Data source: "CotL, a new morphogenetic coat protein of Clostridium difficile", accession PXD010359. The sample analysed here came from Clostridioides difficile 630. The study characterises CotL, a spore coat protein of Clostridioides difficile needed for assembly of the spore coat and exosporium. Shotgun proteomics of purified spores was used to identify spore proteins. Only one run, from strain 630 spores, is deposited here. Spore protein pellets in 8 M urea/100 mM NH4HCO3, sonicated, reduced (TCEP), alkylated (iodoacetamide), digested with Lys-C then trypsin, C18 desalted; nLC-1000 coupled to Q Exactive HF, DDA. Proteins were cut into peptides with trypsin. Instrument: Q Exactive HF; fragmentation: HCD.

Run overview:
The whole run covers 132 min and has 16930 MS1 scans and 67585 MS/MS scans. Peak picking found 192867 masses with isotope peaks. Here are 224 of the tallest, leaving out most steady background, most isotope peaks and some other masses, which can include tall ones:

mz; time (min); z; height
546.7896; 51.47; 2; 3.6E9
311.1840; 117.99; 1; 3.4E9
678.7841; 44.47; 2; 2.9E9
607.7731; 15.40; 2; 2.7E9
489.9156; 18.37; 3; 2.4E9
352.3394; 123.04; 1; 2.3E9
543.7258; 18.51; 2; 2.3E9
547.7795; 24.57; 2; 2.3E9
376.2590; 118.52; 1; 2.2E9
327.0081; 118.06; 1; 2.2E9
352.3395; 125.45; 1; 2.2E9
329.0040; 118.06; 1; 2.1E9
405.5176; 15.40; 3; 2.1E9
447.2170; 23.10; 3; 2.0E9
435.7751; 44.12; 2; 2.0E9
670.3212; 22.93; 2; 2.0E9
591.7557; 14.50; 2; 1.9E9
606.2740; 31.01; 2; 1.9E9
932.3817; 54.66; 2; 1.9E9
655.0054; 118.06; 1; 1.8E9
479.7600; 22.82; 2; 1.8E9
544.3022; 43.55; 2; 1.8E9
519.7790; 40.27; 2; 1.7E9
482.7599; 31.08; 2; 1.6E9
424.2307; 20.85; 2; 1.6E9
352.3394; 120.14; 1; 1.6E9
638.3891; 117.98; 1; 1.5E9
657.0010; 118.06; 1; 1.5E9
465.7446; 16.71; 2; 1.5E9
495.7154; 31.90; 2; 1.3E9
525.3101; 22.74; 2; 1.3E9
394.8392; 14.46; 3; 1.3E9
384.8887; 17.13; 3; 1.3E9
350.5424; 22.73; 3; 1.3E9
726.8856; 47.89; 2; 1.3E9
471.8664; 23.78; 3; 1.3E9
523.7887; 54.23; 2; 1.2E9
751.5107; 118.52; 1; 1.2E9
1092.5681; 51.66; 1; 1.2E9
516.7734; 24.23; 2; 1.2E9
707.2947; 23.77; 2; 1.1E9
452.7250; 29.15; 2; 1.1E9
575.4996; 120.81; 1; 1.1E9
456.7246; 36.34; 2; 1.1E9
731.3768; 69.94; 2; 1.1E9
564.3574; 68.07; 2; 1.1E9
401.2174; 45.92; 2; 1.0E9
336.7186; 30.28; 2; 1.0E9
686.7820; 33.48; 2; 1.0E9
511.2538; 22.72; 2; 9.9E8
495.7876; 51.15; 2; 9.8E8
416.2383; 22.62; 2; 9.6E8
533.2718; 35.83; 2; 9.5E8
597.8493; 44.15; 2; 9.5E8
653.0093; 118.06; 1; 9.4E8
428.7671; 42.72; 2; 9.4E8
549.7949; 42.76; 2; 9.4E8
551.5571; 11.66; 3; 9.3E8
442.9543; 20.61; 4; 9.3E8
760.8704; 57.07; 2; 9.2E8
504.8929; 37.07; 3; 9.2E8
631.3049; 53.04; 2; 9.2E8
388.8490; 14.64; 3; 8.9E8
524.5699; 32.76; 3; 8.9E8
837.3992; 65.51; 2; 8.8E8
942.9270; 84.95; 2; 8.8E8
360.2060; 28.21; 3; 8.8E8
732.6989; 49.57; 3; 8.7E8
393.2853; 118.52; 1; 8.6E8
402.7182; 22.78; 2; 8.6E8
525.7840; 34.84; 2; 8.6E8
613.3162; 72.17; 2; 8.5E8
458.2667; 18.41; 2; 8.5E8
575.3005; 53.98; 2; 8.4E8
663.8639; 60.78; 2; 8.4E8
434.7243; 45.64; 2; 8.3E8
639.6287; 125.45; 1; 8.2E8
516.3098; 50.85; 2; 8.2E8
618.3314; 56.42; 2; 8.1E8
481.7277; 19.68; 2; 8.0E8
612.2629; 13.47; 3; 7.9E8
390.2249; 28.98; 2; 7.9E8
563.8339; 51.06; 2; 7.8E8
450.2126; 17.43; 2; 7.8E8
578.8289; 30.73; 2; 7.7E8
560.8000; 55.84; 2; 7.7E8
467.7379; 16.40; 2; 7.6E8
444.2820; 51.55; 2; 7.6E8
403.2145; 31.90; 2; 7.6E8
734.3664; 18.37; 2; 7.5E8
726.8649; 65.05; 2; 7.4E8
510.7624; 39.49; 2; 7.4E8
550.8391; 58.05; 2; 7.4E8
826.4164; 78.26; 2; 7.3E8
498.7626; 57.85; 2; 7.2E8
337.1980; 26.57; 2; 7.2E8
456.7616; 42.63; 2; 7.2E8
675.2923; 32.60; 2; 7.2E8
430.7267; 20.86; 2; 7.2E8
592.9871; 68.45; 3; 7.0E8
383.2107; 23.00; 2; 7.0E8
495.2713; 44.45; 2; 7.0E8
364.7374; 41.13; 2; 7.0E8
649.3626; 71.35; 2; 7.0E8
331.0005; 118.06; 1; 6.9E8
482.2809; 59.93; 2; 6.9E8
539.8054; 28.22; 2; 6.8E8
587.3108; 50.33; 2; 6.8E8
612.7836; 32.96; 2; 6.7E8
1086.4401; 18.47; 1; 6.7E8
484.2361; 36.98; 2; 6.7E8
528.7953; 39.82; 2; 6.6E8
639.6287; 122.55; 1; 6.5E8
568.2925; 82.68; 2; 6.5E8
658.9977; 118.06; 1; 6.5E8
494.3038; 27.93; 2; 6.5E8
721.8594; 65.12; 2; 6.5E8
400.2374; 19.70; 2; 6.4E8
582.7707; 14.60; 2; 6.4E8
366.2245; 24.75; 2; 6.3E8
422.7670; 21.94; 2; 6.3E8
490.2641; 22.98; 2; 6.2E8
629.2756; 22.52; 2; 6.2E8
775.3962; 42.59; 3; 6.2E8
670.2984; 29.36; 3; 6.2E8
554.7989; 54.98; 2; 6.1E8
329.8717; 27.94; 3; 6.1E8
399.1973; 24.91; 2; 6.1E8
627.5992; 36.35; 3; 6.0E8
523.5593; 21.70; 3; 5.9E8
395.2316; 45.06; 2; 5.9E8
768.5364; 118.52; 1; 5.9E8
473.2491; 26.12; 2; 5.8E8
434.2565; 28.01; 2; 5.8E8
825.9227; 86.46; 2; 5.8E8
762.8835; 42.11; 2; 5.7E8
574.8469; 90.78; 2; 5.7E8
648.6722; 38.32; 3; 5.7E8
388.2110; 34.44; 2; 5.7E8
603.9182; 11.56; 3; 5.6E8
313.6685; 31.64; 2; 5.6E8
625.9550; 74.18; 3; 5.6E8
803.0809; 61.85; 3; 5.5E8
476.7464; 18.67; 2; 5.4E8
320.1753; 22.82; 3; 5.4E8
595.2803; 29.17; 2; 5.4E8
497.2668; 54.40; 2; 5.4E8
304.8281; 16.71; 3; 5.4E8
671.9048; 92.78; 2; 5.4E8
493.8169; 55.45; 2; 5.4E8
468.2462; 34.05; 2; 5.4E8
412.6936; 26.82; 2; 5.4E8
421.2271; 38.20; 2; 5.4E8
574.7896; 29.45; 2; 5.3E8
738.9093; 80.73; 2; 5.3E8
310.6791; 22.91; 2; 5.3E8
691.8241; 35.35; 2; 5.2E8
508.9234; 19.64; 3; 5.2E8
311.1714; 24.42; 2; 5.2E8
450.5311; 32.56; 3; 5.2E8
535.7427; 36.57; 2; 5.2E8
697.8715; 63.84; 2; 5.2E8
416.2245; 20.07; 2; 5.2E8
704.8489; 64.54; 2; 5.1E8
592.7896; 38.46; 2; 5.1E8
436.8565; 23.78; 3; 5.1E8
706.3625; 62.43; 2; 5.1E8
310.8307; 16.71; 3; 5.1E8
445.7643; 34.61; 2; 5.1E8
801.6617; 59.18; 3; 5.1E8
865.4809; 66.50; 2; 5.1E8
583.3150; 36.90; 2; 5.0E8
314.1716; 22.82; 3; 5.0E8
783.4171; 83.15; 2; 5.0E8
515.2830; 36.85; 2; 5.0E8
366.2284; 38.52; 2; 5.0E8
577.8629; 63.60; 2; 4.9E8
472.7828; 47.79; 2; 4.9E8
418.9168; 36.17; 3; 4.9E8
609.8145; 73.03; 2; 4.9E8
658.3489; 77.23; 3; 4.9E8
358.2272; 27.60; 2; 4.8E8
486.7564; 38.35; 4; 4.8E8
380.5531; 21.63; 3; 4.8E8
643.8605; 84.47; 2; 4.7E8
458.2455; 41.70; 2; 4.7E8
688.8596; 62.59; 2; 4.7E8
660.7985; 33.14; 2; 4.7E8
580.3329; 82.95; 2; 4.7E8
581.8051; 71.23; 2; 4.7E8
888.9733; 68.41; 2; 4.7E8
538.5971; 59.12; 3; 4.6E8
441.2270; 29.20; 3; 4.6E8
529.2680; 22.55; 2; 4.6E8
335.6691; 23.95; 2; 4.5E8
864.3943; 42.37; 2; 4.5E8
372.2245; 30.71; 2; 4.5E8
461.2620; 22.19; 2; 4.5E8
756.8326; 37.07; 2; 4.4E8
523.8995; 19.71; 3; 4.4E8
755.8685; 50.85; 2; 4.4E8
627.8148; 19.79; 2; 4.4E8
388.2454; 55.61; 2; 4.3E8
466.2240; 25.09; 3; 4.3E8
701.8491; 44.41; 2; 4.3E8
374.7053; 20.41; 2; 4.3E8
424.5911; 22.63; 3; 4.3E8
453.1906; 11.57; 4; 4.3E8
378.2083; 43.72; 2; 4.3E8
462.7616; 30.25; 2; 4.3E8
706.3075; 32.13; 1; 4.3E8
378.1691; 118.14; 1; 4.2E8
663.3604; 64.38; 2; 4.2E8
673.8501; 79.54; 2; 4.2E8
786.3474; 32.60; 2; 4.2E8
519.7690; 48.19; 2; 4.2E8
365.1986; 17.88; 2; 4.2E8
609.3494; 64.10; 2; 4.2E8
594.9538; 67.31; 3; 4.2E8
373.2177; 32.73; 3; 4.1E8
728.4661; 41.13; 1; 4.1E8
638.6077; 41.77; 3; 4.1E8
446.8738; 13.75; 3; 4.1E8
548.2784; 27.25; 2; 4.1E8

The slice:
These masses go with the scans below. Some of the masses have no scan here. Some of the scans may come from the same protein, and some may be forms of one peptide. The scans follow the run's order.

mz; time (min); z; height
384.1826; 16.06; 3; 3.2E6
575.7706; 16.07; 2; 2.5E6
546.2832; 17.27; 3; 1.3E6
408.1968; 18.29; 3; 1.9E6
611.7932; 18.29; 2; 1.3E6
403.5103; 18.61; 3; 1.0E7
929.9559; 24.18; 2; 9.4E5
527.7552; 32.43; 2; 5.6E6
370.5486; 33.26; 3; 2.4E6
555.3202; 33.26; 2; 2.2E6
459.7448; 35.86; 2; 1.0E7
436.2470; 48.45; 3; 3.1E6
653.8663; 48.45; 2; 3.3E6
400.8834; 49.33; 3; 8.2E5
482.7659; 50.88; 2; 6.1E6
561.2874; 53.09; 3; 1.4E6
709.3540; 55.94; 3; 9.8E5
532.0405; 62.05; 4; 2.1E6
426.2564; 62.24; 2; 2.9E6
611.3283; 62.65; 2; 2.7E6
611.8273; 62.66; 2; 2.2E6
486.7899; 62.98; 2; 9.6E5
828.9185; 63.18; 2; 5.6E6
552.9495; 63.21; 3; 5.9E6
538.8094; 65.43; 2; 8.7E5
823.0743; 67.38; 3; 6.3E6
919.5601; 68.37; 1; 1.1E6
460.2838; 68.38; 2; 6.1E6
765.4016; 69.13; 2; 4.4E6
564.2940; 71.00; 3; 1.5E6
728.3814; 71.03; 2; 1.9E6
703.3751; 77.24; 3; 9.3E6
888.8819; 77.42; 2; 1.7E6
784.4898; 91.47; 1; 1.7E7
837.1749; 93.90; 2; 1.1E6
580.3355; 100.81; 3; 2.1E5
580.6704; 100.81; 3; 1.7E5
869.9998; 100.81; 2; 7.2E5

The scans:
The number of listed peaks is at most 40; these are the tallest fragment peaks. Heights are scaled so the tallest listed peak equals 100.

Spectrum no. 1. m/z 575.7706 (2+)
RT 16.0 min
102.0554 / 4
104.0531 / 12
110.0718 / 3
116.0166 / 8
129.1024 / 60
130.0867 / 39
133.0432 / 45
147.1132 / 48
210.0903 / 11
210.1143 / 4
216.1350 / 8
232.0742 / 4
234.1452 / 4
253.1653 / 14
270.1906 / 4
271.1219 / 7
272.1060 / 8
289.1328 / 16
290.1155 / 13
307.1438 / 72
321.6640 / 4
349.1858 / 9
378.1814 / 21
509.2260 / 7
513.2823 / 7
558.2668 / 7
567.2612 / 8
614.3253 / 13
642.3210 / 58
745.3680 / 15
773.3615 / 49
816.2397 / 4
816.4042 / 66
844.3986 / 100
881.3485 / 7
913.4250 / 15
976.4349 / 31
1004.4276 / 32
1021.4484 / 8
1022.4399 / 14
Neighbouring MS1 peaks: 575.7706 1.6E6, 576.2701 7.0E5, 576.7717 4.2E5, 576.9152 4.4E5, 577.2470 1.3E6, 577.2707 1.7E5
Fragment assignments: 102.06: imm E, 104.05: imm M, 129.10: y1-H2O, 130.09: y1-NH3, 133.04: imm C(cam), 147.11: y1, 232.07: internal AC[Carbamidomethyl], 253.17: b2-NH3, 270.19: b2, 289.13: y2-H2O, 290.12: y2-NH3, 307.14: y2, 321.66: b5²⁺, 378.18: y3, 509.23: y4, 513.28: b4, 567.26: precursor-NH3²⁺, 614.33: a5, 642.32: b5, 745.37: a6, 773.36: b6, 816.40: a7, 844.40: b7, 881.35: y7, 976.43: a8, 1004.43: b8
Peptide: LRENEMAC[Carbamidomethyl]K
Estimated confidence: confident
Source protein: Fructose-1,6-bisphosphatase class 3 (fbp, Q18B55)

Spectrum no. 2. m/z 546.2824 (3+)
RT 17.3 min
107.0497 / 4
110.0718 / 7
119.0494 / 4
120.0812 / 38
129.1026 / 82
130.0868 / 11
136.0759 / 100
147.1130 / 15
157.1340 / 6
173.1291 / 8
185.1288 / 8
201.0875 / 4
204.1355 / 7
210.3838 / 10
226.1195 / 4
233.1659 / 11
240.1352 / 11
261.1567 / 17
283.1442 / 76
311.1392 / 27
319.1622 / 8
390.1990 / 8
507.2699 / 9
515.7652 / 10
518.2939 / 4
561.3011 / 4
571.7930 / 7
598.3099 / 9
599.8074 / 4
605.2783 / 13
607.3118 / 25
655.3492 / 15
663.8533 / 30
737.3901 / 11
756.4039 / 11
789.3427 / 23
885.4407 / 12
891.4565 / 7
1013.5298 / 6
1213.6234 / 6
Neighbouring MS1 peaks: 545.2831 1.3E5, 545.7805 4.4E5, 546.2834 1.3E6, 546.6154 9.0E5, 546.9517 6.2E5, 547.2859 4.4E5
Fragment assignments: 110.07: imm H, 120.08: imm F, 129.10: y1-H2O, 130.09: y1-NH3, 136.08: imm Y, 147.11: y1, 157.13: internal IA-CO, 185.13: internal IA, 201.09: internal AE, 261.16: y2, 283.14: a2, 311.14: b2, 390.20: y3, 507.27: y8²⁺, 518.29: y4, 571.79: y9²⁺, 598.31: y10-H2O²⁺, 607.31: y10²⁺, 655.35: y5, 663.85: y11²⁺, 737.39: y12²⁺, 756.40: y6, 885.44: y7, 1013.53: y8, 1213.62: y10
Peptide: YFIAEKETHKENK
Estimated confidence: confident
Source protein: Fructose-1,6-bisphosphatase class 3 (fbp, Q18B55)

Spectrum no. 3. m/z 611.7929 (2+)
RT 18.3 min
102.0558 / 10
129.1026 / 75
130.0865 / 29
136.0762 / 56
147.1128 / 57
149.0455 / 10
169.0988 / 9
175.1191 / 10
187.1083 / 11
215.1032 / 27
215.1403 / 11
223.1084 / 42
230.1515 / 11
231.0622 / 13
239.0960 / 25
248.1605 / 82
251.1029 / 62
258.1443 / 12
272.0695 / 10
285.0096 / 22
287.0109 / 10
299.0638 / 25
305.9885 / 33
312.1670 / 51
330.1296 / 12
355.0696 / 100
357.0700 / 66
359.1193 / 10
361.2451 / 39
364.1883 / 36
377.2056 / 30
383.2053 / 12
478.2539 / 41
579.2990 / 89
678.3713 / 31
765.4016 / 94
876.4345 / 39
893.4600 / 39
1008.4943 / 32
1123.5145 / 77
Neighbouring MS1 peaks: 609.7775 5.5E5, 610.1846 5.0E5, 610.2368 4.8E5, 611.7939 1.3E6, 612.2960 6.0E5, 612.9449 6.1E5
Fragment assignments: 102.06: imm E, 129.10: y1-H2O, 130.09: y1-NH3, 147.11: y1, 187.11: a2, 215.10: b2, 231.06: internal N[Deamidated]D, 258.14: y2-H2O, 330.13: b3, 359.12: internal N[Deamidated]DQ, 377.21: y3, 383.21: y7²⁺, 478.25: y4, 579.30: y5, 678.37: y6, 765.40: y7, 876.43: y8-NH3, 893.46: y8, 1008.49: y9, 1123.51: y10
Peptide: VN[Deamidated]DQSVTTTEK
Estimated confidence: confident
Source protein: Fructose-1,6-bisphosphatase class 3 (fbp, Q18B55)

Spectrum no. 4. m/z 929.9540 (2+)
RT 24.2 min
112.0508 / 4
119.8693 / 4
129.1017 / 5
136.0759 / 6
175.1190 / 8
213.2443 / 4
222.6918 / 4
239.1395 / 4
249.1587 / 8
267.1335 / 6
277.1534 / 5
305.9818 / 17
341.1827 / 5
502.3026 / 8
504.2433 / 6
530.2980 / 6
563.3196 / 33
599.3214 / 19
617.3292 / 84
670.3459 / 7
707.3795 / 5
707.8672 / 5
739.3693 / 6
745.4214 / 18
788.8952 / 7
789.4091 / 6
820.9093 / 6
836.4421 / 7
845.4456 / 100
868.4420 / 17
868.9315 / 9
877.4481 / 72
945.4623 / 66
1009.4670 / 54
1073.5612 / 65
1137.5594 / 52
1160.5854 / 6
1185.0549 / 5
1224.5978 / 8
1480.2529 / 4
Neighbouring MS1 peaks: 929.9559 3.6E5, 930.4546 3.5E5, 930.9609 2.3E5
Fragment assignments: none made
Peptide: unassigned

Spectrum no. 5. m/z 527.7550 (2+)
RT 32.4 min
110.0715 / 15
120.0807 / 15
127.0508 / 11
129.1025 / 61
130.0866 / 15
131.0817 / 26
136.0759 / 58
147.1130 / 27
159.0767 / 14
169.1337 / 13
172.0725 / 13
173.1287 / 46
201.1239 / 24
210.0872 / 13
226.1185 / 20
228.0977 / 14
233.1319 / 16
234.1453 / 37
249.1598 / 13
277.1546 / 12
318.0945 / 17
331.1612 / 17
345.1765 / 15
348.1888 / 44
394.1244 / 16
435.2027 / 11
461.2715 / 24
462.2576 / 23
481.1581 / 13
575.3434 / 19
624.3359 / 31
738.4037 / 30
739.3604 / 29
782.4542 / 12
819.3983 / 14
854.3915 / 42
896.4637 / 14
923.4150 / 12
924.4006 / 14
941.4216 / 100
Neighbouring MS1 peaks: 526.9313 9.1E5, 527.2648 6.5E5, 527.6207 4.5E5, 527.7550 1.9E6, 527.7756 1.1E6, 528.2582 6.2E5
Fragment assignments: 129.10: y1-H2O, 130.09: y1-NH3, 136.08: imm Y, 147.11: y1, 173.13: a2, 201.12: b2, 234.15: y2, 249.16: internal YL-CO, 277.15: internal YL, 318.09: internal SDD, 331.16: y3-NH3, 348.19: y3, 394.12: internal DDY, 461.27: y4, 481.16: internal SDDY, 624.34: y5, 739.36: y6, 854.39: y7, 923.42: y8-H2O, 924.40: y8-NH3, 941.42: y8
Peptide: ISDDYLNSK
Estimated confidence: confident
Source protein: Fructose-1,6-bisphosphatase class 3 (fbp, Q18B55)

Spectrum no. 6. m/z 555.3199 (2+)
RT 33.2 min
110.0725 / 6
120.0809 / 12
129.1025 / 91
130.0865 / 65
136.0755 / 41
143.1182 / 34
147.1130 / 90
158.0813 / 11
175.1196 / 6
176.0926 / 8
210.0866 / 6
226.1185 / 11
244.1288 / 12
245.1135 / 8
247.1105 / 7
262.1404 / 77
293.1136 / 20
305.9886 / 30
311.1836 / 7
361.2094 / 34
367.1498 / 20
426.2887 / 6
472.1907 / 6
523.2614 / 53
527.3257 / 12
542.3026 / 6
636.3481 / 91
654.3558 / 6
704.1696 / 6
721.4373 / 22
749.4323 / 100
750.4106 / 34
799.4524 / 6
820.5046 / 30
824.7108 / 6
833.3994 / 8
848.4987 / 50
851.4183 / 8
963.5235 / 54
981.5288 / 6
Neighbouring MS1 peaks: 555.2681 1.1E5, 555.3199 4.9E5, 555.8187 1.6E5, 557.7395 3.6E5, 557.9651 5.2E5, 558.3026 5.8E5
Fragment assignments: 129.10: y1-H2O, 130.09: y1-NH3, 147.11: y1, 244.13: y2-H2O, 245.11: y2-NH3, 262.14: y2, 311.18: b3, 361.21: y3, 523.26: b5, 636.35: b6, 721.44: a7, 749.43: b7, 799.45: y7, 820.50: a8, 848.50: b8, 963.52: b9
Peptide: GPRPDIIVDK
Estimated confidence: confident
Source protein: Fructose-1,6-bisphosphatase class 3 (fbp, Q18B55)

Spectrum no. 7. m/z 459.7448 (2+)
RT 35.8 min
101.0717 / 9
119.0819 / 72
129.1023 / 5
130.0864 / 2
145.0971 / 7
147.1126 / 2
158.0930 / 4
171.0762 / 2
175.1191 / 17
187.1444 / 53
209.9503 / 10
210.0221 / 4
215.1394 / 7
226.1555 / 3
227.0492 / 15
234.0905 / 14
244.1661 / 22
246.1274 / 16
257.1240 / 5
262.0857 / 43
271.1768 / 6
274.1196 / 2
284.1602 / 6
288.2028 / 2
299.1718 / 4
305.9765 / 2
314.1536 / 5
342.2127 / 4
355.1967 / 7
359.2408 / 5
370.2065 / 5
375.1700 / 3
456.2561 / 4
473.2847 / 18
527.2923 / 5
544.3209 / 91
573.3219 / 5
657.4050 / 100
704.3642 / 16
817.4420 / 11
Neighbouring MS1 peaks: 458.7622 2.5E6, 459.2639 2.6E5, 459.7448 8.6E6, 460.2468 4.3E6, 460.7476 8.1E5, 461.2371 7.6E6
Fragment assignments: 158.09: y1-NH3, 175.12: y1, 234.09: a2, 257.12: internal ANA, 262.09: b2, 271.18: y2-NH3, 288.20: y2, 299.17: internal IAN, 342.21: y3-NH3, 359.24: y3, 370.21: internal IANA, 375.17: b3, 456.26: y4-NH3, 473.28: y4, 527.29: y5-NH3, 544.32: y5, 657.41: y6, 817.44: y7
Peptide: TC[Carbamidomethyl]IANALR
Estimated confidence: confident
Source protein: Fructose-1,6-bisphosphatase class 3 (fbp, Q18B55)

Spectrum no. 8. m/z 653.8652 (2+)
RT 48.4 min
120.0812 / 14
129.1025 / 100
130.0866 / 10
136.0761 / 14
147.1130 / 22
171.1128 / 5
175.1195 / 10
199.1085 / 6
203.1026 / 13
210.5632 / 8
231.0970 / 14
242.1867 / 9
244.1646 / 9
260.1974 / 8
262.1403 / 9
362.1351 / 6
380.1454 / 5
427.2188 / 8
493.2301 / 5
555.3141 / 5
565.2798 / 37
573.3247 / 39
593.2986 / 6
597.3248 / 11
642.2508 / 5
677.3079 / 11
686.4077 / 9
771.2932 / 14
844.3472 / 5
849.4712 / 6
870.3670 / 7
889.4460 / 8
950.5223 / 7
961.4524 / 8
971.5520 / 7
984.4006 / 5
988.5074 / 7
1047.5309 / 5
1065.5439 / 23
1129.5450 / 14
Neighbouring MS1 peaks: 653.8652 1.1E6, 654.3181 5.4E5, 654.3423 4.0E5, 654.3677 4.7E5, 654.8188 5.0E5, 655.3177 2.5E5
Fragment assignments: 129.10: y1-H2O, 130.09: y1-NH3, 136.08: imm Y, 147.11: y1, 242.19: b2, 262.14: y2, 362.14: internal DTY-H2O, 380.15: internal DTY, 427.22: internal PTID, 493.23: internal DTYL, 555.31: y5-H2O, 573.32: y5, 597.32: y10²⁺, 686.41: y6, 849.47: y7, 950.52: y8, 1047.53: y9-H2O, 1065.54: y9
Peptide: LKDTYLPTIDK
Estimated confidence: confident
Source protein: Fructose-1,6-bisphosphatase class 3 (fbp, Q18B55)

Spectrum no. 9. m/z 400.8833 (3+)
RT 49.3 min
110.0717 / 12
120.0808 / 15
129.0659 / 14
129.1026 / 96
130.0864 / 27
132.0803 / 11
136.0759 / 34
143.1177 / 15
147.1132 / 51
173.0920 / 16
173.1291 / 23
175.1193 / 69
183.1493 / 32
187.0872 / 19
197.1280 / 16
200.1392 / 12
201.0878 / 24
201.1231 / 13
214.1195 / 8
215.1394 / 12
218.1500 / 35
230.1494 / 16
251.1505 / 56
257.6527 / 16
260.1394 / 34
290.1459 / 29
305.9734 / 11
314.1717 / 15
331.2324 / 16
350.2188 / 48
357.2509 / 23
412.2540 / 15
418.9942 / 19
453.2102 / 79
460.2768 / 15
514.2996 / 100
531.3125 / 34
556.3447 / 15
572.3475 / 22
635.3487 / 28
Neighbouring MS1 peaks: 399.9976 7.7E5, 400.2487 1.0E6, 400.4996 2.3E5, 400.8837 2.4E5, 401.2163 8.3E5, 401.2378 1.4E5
Fragment assignments: 110.07: imm H, 136.08: imm Y, 175.12: y1, 251.15: b2, 290.15: y2, 350.22: b3, 453.21: y3, 635.35: b6
Peptide: LHVIGDIYDR
Estimated confidence: fairly confident
Source protein: Fructose-1,6-bisphosphatase class 3 (fbp, Q18B55)

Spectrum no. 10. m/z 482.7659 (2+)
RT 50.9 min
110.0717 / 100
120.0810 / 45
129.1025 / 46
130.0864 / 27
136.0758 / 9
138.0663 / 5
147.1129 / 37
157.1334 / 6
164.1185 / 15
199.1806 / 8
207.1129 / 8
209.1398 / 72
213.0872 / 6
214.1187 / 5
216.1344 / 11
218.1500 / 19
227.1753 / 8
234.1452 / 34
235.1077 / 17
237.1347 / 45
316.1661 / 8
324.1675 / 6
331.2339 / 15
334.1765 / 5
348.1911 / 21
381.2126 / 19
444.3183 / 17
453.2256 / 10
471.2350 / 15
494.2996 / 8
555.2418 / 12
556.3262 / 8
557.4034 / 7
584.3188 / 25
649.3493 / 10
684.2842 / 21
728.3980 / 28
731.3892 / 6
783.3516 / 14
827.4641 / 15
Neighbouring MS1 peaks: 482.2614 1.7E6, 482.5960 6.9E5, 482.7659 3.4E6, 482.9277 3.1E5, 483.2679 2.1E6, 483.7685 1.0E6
Fragment assignments: 110.07: imm H, 120.08: imm F, 129.10: y1-H2O, 130.09: y1-NH3, 147.11: y1, 207.11: internal SF-CO, 209.14: a2, 216.13: y2-H2O, 234.15: y2, 235.11: internal SF, 237.13: b2, 316.17: internal VSF-H2O, 324.17: b3, 334.18: internal VSF, 348.19: internal SFL, 381.21: y3, 453.23: b4-H2O, 471.24: b4, 494.30: y4, 556.33: a5, 584.32: b5, 728.40: y6, 731.39: b6, 827.46: y7
Peptide: HVSFLFSK
Estimated confidence: confident
Source protein: Fructose-1,6-bisphosphatase class 3 (fbp, Q18B55)

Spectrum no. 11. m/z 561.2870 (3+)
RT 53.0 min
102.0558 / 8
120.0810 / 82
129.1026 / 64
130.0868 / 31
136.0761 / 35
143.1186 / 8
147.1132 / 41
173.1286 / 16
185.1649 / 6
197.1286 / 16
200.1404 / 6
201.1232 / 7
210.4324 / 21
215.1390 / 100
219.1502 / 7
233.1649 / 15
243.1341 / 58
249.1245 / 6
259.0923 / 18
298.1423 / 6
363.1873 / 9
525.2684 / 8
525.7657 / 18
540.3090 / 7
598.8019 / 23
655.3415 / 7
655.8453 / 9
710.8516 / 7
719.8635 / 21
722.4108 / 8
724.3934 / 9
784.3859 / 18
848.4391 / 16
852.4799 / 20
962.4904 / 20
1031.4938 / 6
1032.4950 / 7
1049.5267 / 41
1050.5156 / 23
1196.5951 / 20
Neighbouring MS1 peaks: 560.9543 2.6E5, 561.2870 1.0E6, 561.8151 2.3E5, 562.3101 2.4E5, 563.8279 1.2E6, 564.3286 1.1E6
Fragment assignments: 102.06: imm E, 120.08: imm F, 129.10: y1-H2O, 130.09: y1-NH3, 147.11: y1, 215.14: a2, 243.13: b2, 259.09: internal EE, 363.19: y3, 525.27: y9²⁺, 525.77: y9²⁺ isotope, 598.80: y10²⁺, 655.34: y11²⁺, 655.85: y11²⁺ isotope, 710.85: y12-H2O²⁺, 719.86: y12²⁺, 784.39: y13²⁺, 848.44: y7, 962.49: y8, 1032.50: y9-NH3, 1049.53: y9, 1196.60: y10
Peptide: IEELFSNTIRDSEK selected as M+1
Estimated confidence: confident
Source protein: Fructose-1,6-bisphosphatase class 3 (fbp, Q18B55)

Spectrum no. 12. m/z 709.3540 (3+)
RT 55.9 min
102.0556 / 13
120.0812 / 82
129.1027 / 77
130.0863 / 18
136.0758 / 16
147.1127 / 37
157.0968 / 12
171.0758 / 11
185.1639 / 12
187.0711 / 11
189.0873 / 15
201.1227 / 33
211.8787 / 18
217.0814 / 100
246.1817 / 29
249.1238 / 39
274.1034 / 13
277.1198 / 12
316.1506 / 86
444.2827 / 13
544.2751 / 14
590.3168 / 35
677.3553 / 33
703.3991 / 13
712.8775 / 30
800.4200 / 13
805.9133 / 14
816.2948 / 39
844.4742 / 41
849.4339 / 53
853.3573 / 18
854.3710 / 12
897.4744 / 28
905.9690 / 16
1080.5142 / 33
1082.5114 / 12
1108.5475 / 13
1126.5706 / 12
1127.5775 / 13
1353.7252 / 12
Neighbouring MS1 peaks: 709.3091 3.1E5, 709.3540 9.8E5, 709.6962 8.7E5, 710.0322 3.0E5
Fragment assignments: none made
Peptide: unknown

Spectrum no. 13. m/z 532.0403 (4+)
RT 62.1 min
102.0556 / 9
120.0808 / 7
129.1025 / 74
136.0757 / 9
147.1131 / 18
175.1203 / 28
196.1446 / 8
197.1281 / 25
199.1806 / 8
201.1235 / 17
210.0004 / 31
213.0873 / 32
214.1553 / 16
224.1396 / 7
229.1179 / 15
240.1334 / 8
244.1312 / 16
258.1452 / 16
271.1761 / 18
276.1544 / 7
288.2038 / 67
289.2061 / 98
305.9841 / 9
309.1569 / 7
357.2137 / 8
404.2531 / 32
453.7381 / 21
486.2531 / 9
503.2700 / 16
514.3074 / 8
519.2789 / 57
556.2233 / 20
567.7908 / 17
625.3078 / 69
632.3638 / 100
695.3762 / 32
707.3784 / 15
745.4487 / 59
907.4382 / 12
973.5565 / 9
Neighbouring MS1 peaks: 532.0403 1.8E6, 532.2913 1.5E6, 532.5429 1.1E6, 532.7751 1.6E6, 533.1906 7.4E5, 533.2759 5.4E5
Fragment assignments: 102.06: imm E, 129.10: y1-H2O, 147.11: y1, 201.12: internal VE-CO, 213.09: internal PD, 214.16: a2, 224.14: b2-H2O, 229.12: internal VE, 244.13: internal DK, 258.15: y2-H2O, 276.15: y2, 357.21: internal VKE, 404.25: y3, 453.74: b8-H2O²⁺, 503.27: b9-H2O²⁺, 519.28: y4, 556.22: internal PDVED, 567.79: b10-H2O²⁺, 625.31: b11-H2O²⁺, 632.36: y5, 695.38: b6-NH3, 707.38: y12²⁺, 745.45: y6, 973.56: y8
Peptide: QLVKENPDVEDILLDKEK
Estimated confidence: fairly confident
Source protein: Membrane protein, DUF975 family (CD630_05460, Q188Z3)

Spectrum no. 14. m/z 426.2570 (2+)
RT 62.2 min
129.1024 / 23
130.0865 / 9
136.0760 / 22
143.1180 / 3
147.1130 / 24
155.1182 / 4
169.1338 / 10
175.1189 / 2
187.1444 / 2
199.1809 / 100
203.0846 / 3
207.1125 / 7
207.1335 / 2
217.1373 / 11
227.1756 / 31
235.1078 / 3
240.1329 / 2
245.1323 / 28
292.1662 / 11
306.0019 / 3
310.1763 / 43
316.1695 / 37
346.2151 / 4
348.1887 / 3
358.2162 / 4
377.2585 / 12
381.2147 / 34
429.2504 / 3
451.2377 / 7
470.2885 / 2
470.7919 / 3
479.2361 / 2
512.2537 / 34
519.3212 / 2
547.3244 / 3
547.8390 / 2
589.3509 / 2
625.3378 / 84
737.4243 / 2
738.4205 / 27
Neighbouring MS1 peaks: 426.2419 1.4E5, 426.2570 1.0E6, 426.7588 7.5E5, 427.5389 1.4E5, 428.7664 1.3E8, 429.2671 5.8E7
Fragment assignments: 129.10: y1-H2O, 130.09: y1-NH3, 136.08: imm Y, 147.11: y1, 199.18: a2, 203.08: internal MA, 207.11: internal AY-CO, 217.14: internal LM-CO, 227.18: b2, 235.11: internal AY, 245.13: internal LM, 292.17: y2-H2O, 310.18: y2, 316.17: internal LMA, 358.22: internal LLM, 381.21: y3, 429.25: internal LLMA, 479.24: internal LMAY, 512.25: y4, 625.34: y5, 738.42: y6
Peptide: LLLMAYK
Estimated confidence: confident
Source protein: Fructose-1,6-bisphosphatase class 3 (fbp, Q18B55)

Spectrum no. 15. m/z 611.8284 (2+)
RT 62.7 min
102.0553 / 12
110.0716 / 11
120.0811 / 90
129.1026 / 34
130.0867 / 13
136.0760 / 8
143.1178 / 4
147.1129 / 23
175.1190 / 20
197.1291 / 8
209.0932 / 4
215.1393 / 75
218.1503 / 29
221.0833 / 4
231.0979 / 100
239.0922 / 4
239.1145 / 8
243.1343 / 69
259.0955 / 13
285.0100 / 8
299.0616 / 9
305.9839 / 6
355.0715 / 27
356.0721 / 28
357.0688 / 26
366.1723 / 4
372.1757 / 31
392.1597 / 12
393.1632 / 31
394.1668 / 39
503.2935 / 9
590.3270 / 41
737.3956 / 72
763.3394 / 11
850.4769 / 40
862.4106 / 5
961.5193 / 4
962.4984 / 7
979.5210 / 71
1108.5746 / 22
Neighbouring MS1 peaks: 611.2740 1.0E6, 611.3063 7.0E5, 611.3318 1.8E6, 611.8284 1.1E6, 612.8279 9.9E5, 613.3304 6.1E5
Fragment assignments: 102.06: imm E, 120.08: imm F, 175.12: y1, 215.14: a2, 243.13: b2, 372.18: b3, 503.29: y4, 590.33: y5, 737.40: y6, 850.48: y7, 961.52: y8-H2O, 962.50: y8-NH3, 979.52: y8, 1108.57: y9
Peptide: IEELFSNTIR selected as M+1
Estimated confidence: confident
Source protein: Fructose-1,6-bisphosphatase class 3 (fbp, Q18B55)

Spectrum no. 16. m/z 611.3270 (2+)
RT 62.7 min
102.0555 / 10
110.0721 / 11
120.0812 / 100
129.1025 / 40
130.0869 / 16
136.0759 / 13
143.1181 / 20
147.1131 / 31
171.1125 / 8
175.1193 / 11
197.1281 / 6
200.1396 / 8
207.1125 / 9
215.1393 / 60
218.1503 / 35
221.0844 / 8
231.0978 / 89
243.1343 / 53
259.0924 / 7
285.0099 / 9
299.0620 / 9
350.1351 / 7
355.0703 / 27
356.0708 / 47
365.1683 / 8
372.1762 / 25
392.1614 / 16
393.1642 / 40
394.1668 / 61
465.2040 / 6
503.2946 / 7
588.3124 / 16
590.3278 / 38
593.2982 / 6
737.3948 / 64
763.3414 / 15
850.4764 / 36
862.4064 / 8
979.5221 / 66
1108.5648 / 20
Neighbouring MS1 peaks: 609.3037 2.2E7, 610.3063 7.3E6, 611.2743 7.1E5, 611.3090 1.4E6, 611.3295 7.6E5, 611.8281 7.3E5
Fragment assignments: 102.06: imm E, 120.08: imm F, 175.12: y1, 215.14: a2, 231.10: internal EE-CO, 243.13: b2, 259.09: internal EE, 372.18: b3, 503.29: y4, 590.33: y5, 737.39: y6, 850.48: y7, 979.52: y8, 1108.56: y9
Peptide: IEELFSNTIR
Estimated confidence: confident
Source protein: Fructose-1,6-bisphosphatase class 3 (fbp, Q18B55)

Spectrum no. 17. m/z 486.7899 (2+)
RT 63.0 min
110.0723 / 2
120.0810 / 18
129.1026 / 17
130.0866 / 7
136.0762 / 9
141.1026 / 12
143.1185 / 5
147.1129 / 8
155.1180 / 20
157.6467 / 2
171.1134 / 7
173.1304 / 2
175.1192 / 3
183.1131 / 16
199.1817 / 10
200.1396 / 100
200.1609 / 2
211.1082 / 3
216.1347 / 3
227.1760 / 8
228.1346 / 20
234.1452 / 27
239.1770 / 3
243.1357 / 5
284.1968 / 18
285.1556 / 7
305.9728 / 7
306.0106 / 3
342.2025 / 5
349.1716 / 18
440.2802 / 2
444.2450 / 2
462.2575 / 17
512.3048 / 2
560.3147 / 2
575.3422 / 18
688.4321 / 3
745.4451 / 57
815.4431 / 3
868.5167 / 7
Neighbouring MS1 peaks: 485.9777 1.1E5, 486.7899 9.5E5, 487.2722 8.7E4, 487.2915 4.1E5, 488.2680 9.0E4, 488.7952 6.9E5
Fragment assignments: 129.10: y1-H2O, 130.09: y1-NH3, 143.12: a1, 147.11: y1, 285.16: b2, 444.25: y4-H2O, 462.26: y4, 575.34: y5, 688.43: y6
Peptide: K[Acetyl]NILSVEK
Estimated confidence: tentative
Close rivals: [Acetyl]-KNILSVEK (tentative)
Source protein: ABC transporter (ATP-binding protein) efflux of cationic peptides (yxdL, A0A069AJE1)

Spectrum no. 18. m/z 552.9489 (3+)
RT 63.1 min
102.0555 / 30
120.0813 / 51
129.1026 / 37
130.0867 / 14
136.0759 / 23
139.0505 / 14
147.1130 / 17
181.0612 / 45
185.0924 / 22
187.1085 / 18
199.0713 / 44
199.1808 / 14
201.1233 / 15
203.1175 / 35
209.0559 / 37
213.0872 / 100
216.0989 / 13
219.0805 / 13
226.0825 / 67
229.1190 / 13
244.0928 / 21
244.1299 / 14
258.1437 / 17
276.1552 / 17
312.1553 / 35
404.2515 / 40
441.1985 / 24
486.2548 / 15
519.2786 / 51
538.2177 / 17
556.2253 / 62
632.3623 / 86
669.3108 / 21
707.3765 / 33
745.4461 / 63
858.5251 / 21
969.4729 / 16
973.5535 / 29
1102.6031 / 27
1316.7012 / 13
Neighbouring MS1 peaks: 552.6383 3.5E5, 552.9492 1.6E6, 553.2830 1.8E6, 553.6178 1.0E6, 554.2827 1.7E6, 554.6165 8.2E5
Relative to scan 13, the neutral mass is about 468.31 Da lighter. Shared peaks include that scan's y1, y2, y3, y4, y5, y6, y8 and y12²⁺.
Fragment assignments: 102.06: a1, 129.10: y1-H2O, 130.09: y1-NH3, 147.11: y1, 185.09: internal PD-CO, 201.12: internal VE-CO, 213.09: internal PD, 216.10: a2, 226.08: b2-H2O, 229.12: internal VE, 244.09: b2, 244.13: internal DK, 258.14: y2-H2O, 276.16: y2, 312.16: internal PDV, 404.25: y3, 441.20: internal PDVE, 486.25: internal LDKE, 519.28: y4, 538.22: b5-NH3, 556.23: internal PDVED, 632.36: y5, 669.31: internal PDVEDI, 707.38: y12²⁺, 745.45: y6, 858.53: y7, 973.55: y8, 1102.60: y9, 1316.70: y11
Peptide: ENPDVEDILLDKEK
Estimated confidence: confident
Source protein: Membrane protein, DUF975 family (CD630_05460, Q188Z3)

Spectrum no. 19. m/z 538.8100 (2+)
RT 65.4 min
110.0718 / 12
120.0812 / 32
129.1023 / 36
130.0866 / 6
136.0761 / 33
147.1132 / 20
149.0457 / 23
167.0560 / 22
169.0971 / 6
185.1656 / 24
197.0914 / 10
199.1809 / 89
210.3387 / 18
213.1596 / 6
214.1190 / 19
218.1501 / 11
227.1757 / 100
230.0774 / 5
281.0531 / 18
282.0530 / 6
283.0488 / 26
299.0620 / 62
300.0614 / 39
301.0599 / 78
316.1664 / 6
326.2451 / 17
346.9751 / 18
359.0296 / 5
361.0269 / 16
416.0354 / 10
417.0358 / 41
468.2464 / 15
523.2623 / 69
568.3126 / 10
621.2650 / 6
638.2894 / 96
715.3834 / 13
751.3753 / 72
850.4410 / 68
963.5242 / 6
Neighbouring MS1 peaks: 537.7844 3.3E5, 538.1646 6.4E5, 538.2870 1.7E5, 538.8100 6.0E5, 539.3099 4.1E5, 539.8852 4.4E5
Fragment assignments: 120.08: imm F, 185.17: internal LV-CO, 199.18: a2, 213.16: internal LV, 227.18: b2, 230.08: internal DGG, 326.25: b3, 523.26: y5, 621.27: y6-NH3, 638.29: y6, 751.38: y7, 850.44: y8, 963.52: y9
Peptide: ILVIDGGFSR
Estimated confidence: confident
Source protein: Fructose-1,6-bisphosphatase class 3 (fbp, Q18B55)

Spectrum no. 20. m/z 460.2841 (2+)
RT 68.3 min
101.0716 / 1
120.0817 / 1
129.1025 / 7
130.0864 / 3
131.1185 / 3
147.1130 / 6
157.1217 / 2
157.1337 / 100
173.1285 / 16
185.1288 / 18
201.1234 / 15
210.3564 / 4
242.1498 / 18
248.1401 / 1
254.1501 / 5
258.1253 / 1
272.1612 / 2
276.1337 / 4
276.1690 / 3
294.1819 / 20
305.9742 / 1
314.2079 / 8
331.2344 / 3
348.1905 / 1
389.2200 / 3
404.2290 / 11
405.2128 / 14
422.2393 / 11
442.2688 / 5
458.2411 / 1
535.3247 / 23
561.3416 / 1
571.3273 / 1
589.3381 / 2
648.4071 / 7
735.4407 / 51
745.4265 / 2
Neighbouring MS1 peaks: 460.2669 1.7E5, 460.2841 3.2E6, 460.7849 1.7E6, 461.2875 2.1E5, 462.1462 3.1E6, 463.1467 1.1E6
Fragment assignments: 101.07: imm Q, 120.08: imm F, 129.10: y1-H2O, 130.09: y1-NH3, 147.11: y1, 157.13: a2, 173.13: internal IS-CO, 185.13: b2, 201.12: internal IS, 242.15: internal IQ, 248.14: internal QF-CO, 254.15: b3-H2O, 272.16: b3, 276.13: internal QF, 276.17: y2-H2O, 294.18: y2, 314.21: internal ISI, 389.22: internal IQF, 404.23: y3-H2O, 405.21: y3-NH3, 422.24: y3, 442.27: internal SIIQ, 535.32: y4, 648.41: y5, 735.44: y6
Peptide: AISIIQFK
Estimated confidence: confident
Source protein: Fructose-1,6-bisphosphatase class 3 (fbp, Q18B55)

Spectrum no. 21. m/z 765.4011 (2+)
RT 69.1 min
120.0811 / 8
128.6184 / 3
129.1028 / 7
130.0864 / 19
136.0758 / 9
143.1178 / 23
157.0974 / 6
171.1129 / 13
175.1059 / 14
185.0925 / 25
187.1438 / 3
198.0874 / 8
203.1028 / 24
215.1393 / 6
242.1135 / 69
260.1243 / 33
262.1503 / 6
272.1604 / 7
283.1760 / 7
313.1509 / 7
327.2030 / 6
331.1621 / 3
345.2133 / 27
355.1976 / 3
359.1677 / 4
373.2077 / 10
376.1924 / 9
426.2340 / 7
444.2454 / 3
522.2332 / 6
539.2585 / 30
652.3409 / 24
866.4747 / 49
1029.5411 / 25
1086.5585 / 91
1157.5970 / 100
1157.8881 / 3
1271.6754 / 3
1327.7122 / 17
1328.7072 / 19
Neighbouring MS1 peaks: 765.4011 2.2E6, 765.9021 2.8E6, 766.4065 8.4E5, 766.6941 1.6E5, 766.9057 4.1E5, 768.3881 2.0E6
Fragment assignments: 136.08: imm Y, 143.12: internal GI-CO, 171.11: internal GI, 175.11: a2, 185.09: b2-H2O, 187.14: internal TL-CO, 203.10: b2, 215.14: internal TL, 242.11: b3-H2O, 260.12: b3, 262.15: y2, 272.16: internal TGI, 345.21: a4, 355.20: b4-H2O, 359.17: y3-NH3, 373.21: b4, 376.19: y3, 426.23: b5-H2O, 444.25: b5, 522.23: y4-NH3, 539.26: y4, 652.34: y5, 866.47: y7, 1029.54: y8, 1086.56: y9, 1157.60: y10, 1327.71: y12, 1328.71: y12 isotope
Peptide: TTGIAGYTLIYNSR
Estimated confidence: confident
Source protein: Fructose-1,6-bisphosphatase class 3 (fbp, Q18B55)

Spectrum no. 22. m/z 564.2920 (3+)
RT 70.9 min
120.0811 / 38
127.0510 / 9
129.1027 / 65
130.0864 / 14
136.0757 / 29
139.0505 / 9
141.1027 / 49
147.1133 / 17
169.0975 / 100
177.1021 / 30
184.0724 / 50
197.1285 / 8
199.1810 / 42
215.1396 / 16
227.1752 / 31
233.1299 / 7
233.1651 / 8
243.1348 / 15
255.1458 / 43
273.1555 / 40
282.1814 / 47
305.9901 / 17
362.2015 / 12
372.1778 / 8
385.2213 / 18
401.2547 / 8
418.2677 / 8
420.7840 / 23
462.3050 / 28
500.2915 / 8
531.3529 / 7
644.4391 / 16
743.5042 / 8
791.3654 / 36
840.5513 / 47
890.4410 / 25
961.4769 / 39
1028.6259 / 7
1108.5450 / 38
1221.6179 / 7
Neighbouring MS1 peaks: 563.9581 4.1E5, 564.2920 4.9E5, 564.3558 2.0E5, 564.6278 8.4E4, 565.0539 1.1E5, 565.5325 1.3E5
Fragment assignments: none made
Peptide: not identified

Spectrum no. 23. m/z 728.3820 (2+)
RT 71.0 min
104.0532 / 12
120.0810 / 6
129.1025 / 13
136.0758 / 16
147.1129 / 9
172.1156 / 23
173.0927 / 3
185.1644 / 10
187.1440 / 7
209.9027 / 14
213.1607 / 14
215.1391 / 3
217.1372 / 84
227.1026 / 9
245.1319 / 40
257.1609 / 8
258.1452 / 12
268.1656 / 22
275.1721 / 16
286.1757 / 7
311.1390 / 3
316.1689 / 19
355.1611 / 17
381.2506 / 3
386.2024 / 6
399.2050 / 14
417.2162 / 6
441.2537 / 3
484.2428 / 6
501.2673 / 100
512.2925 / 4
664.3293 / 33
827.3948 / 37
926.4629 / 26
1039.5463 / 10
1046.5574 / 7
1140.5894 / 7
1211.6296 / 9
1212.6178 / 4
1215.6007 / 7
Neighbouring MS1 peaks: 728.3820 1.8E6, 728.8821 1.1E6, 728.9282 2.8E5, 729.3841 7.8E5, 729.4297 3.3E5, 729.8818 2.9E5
Fragment assignments: 104.05: imm M, 129.10: y1-H2O, 136.08: imm Y, 147.11: y1, 173.09: internal AT, 185.16: internal LV-CO, 187.14: internal TL-CO, 213.16: internal LV, 215.14: internal TL, 217.14: a2, 227.10: internal PE, 245.13: b2, 257.16: y2-H2O, 258.15: y2-NH3, 268.17: internal LAT-H2O, 275.17: y2, 286.18: internal LAT, 316.17: b3, 355.16: internal PEQ, 386.20: y3-H2O, 399.21: b4-H2O, 417.22: b4, 484.24: y4-NH3, 501.27: y4, 512.29: b5-H2O, 664.33: y5, 827.39: y6, 926.46: y7, 1039.55: y8, 1140.59: y9, 1211.63: y10
Peptide: MLATLVYYPEQK
Estimated confidence: confident
Source protein: Fructose-1,6-bisphosphatase class 3 (fbp, Q18B55)

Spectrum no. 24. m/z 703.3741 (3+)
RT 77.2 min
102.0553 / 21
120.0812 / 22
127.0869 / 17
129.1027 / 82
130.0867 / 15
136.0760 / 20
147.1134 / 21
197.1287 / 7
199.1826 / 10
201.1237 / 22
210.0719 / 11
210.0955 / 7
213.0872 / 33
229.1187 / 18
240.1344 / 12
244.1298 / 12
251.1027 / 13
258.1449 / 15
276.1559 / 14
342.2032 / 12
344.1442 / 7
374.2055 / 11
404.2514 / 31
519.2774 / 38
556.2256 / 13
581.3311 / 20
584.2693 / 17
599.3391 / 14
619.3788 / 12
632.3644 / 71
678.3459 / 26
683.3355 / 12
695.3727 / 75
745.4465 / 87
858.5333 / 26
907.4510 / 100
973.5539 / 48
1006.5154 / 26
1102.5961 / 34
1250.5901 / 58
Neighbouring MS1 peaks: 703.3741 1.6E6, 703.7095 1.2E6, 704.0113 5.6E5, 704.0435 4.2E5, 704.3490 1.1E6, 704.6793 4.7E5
Relative to scan 13, the neutral mass is about 17.03 Da lighter. The peaks in common include that scan's y1, y2, y3, y4, y5, y6 and y8.
Fragment assignments: 102.06: imm E, 129.10: y1-H2O, 130.09: y1-NH3, 147.11: y1, 197.13: a2, 201.12: internal VE-CO, 213.09: internal PD, 229.12: internal VE, 244.13: internal DK, 258.14: y2-H2O, 276.16: y2, 342.20: internal DIL, 344.14: internal DVE, 404.25: y3, 519.28: y4, 556.23: internal PDVED, 581.33: b5, 632.36: y5, 678.35: b6-NH3, 695.37: b6, 745.45: y6, 858.53: y7, 907.45: b8, 973.55: y8, 1006.52: b9, 1102.60: y9, 1250.59: b11
Peptide: [Gln->pyro-Glu]-QLVKENPDVEDILLDKEK
Estimated confidence: confident
Source protein: Membrane protein, DUF975 family (CD630_05460, Q188Z3)

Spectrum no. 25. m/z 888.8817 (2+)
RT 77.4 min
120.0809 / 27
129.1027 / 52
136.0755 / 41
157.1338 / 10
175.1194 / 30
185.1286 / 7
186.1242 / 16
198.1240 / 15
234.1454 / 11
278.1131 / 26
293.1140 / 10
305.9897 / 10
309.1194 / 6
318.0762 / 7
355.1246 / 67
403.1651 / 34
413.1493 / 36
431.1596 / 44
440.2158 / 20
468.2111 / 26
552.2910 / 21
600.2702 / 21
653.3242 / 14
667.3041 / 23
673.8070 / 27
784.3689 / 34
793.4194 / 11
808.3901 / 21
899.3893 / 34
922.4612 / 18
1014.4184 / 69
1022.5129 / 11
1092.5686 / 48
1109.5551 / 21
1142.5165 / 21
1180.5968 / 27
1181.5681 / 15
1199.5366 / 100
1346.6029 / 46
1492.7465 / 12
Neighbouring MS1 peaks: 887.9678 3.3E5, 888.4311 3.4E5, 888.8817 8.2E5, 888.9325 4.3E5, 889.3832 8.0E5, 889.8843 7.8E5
Fragment assignments: 120.08: imm F, 175.12: y1, 186.12: internal GK, 318.08: b3, 403.17: a4, 413.15: b4-H2O, 431.16: b4, 600.27: y10²⁺, 653.32: y5, 673.81: y11²⁺, 784.37: y6, 899.39: y7, 1014.42: y8, 1142.52: y9, 1199.54: y10, 1346.60: y11
Peptide: C[Pyro-carbamidomethyl]SSLFGKDDMTTFER
Estimated confidence: leaning
Source protein: Fructose-1,6-bisphosphatase class 3 (fbp, Q18B55), if the peptide is right

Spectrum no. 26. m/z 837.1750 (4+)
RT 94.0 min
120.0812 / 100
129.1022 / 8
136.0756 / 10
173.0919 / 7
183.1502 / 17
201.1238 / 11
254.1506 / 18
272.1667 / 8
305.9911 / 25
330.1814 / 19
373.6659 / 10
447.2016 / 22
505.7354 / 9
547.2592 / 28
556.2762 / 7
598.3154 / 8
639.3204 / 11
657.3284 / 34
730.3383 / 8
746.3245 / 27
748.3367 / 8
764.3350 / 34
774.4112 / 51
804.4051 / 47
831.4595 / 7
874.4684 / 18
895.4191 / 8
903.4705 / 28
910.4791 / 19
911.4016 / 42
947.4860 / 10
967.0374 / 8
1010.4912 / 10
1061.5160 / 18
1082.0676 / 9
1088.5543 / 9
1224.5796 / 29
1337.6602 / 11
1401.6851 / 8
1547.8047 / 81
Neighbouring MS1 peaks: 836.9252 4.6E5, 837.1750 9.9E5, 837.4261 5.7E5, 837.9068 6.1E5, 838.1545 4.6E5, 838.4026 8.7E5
Fragment assignments: none made
Peptide: no peptide assigned

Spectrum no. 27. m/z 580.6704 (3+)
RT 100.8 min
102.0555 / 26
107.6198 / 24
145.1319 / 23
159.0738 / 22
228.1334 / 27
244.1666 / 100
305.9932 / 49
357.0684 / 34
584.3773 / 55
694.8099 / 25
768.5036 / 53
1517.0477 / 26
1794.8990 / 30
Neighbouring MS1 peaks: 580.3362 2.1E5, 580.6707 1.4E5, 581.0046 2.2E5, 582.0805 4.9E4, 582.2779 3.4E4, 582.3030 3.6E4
Fragment assignments: 102.06: imm E, 159.07: b2, 228.13: internal IN, 244.17: y2, 584.38: y5, 768.50: y7
Peptide: ASTEIINLEAILNLPK selected as M+1
Estimated confidence: fairly confident
Source protein: Fructose-1,6-bisphosphatase class 3 (fbp, Q18B55)

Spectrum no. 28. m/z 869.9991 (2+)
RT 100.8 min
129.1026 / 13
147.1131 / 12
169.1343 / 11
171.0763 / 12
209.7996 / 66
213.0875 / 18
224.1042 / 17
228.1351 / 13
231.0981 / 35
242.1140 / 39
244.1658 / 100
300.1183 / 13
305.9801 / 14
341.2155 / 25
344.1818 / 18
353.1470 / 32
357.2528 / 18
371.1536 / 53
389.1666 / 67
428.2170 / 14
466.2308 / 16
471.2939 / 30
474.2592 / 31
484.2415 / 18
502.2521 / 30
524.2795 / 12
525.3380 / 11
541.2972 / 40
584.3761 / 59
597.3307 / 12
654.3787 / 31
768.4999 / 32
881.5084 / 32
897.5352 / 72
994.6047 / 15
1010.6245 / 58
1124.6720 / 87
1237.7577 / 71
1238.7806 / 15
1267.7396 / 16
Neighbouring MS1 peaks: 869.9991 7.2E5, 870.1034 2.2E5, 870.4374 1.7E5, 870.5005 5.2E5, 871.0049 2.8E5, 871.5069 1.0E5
Fragment assignments: 129.10: y1-H2O, 147.11: y1, 213.09: internal TE-H2O, 228.14: internal IN, 231.10: internal TE, 242.11: b3-H2O, 244.17: y2, 344.18: internal TEI, 357.25: y3, 371.15: b4-H2O, 389.17: b4, 428.22: internal NLEA, 471.29: y4, 474.26: a5, 484.24: b5-H2O, 502.25: b5, 584.38: y5, 597.33: b6-H2O, 768.50: y7, 897.54: y8, 1010.62: y9, 1124.67: y10, 1237.76: y11
Peptide: ASTEIINLEAILNLPK
Estimated confidence: confident
Source protein: Fructose-1,6-bisphosphatase class 3 (fbp, Q18B55)

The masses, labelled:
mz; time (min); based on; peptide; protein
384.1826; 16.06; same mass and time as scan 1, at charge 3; LRENEMAC[Carbamidomethyl]K; fbp
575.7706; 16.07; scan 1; LRENEMAC[Carbamidomethyl]K; fbp
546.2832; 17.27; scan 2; YFIAEKETHKENK; fbp
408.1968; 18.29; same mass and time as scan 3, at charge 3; VN[Deamidated]DQSVTTTEK; fbp
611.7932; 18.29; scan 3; VN[Deamidated]DQSVTTTEK; fbp
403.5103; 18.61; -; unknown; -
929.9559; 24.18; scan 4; unknown; -
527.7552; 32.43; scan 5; ISDDYLNSK; fbp
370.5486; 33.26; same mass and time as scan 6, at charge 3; GPRPDIIVDK; fbp
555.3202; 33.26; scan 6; GPRPDIIVDK; fbp
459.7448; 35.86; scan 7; TC[Carbamidomethyl]IANALR; fbp
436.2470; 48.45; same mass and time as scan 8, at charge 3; LKDTYLPTIDK; fbp
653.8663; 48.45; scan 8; LKDTYLPTIDK; fbp
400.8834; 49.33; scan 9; LHVIGDIYDR; fbp
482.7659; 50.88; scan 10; HVSFLFSK; fbp
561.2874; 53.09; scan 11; IEELFSNTIRDSEK selected as M+1; fbp
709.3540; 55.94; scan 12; unknown; -
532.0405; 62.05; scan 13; QLVKENPDVEDILLDKEK; Membrane protein, DUF975 family (Q188Z3)
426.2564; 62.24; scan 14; LLLMAYK; fbp
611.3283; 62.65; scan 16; IEELFSNTIR; fbp
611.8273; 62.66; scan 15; IEELFSNTIR selected as M+1; fbp
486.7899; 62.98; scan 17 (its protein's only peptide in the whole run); K[Acetyl]NILSVEK (site uncertain); yxdL (rests on one peptide)
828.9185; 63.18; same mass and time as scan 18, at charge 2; ENPDVEDILLDKEK; Membrane protein, DUF975 family (Q188Z3)
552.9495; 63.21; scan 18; ENPDVEDILLDKEK; Membrane protein, DUF975 family (Q188Z3)
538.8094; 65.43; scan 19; ILVIDGGFSR; fbp
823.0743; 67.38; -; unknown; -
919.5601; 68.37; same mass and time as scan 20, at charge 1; AISIIQFK; fbp
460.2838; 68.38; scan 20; AISIIQFK; fbp
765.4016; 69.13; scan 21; TTGIAGYTLIYNSR; fbp
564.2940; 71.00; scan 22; unknown; -
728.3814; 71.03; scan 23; MLATLVYYPEQK; fbp
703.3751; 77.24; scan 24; [Gln->pyro-Glu]-QLVKENPDVEDILLDKEK; Membrane protein, DUF975 family (Q188Z3)
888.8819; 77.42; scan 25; C[Pyro-carbamidomethyl]SSLFGKDDMTTFER (uncertain); fbp, if the peptide is right
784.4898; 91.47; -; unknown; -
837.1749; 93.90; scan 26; unknown; -
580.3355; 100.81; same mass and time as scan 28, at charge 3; ASTEIINLEAILNLPK; fbp
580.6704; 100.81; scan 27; ASTEIINLEAILNLPK selected as M+1; fbp
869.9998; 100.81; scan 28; ASTEIINLEAILNLPK; fbp

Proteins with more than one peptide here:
- Scans 1, 2, 3, 5, 6, 7, 8, 9, 10, 11, 14, 15, 16, 19, 20, 21, 23, 27 and 28: 17 peptides of Fructose-1,6-bisphosphatase class 3 (fbp, Q18B55). These scans cover residues 7-15, 32-47, 78-91, 93-104, 203-222, 249-256, 298-308, 317-324, 363-373, 403-410, 501-513, 519-527, 564-573, 578-591 and 648-654 of its 661 residues. Scan 25 may belong here too.
- Scans 13, 18 and 24: 2 peptides of Membrane protein, DUF975 family (CD630_05460, Q188Z3). These scans cover residues 237-254 of its 259 residues.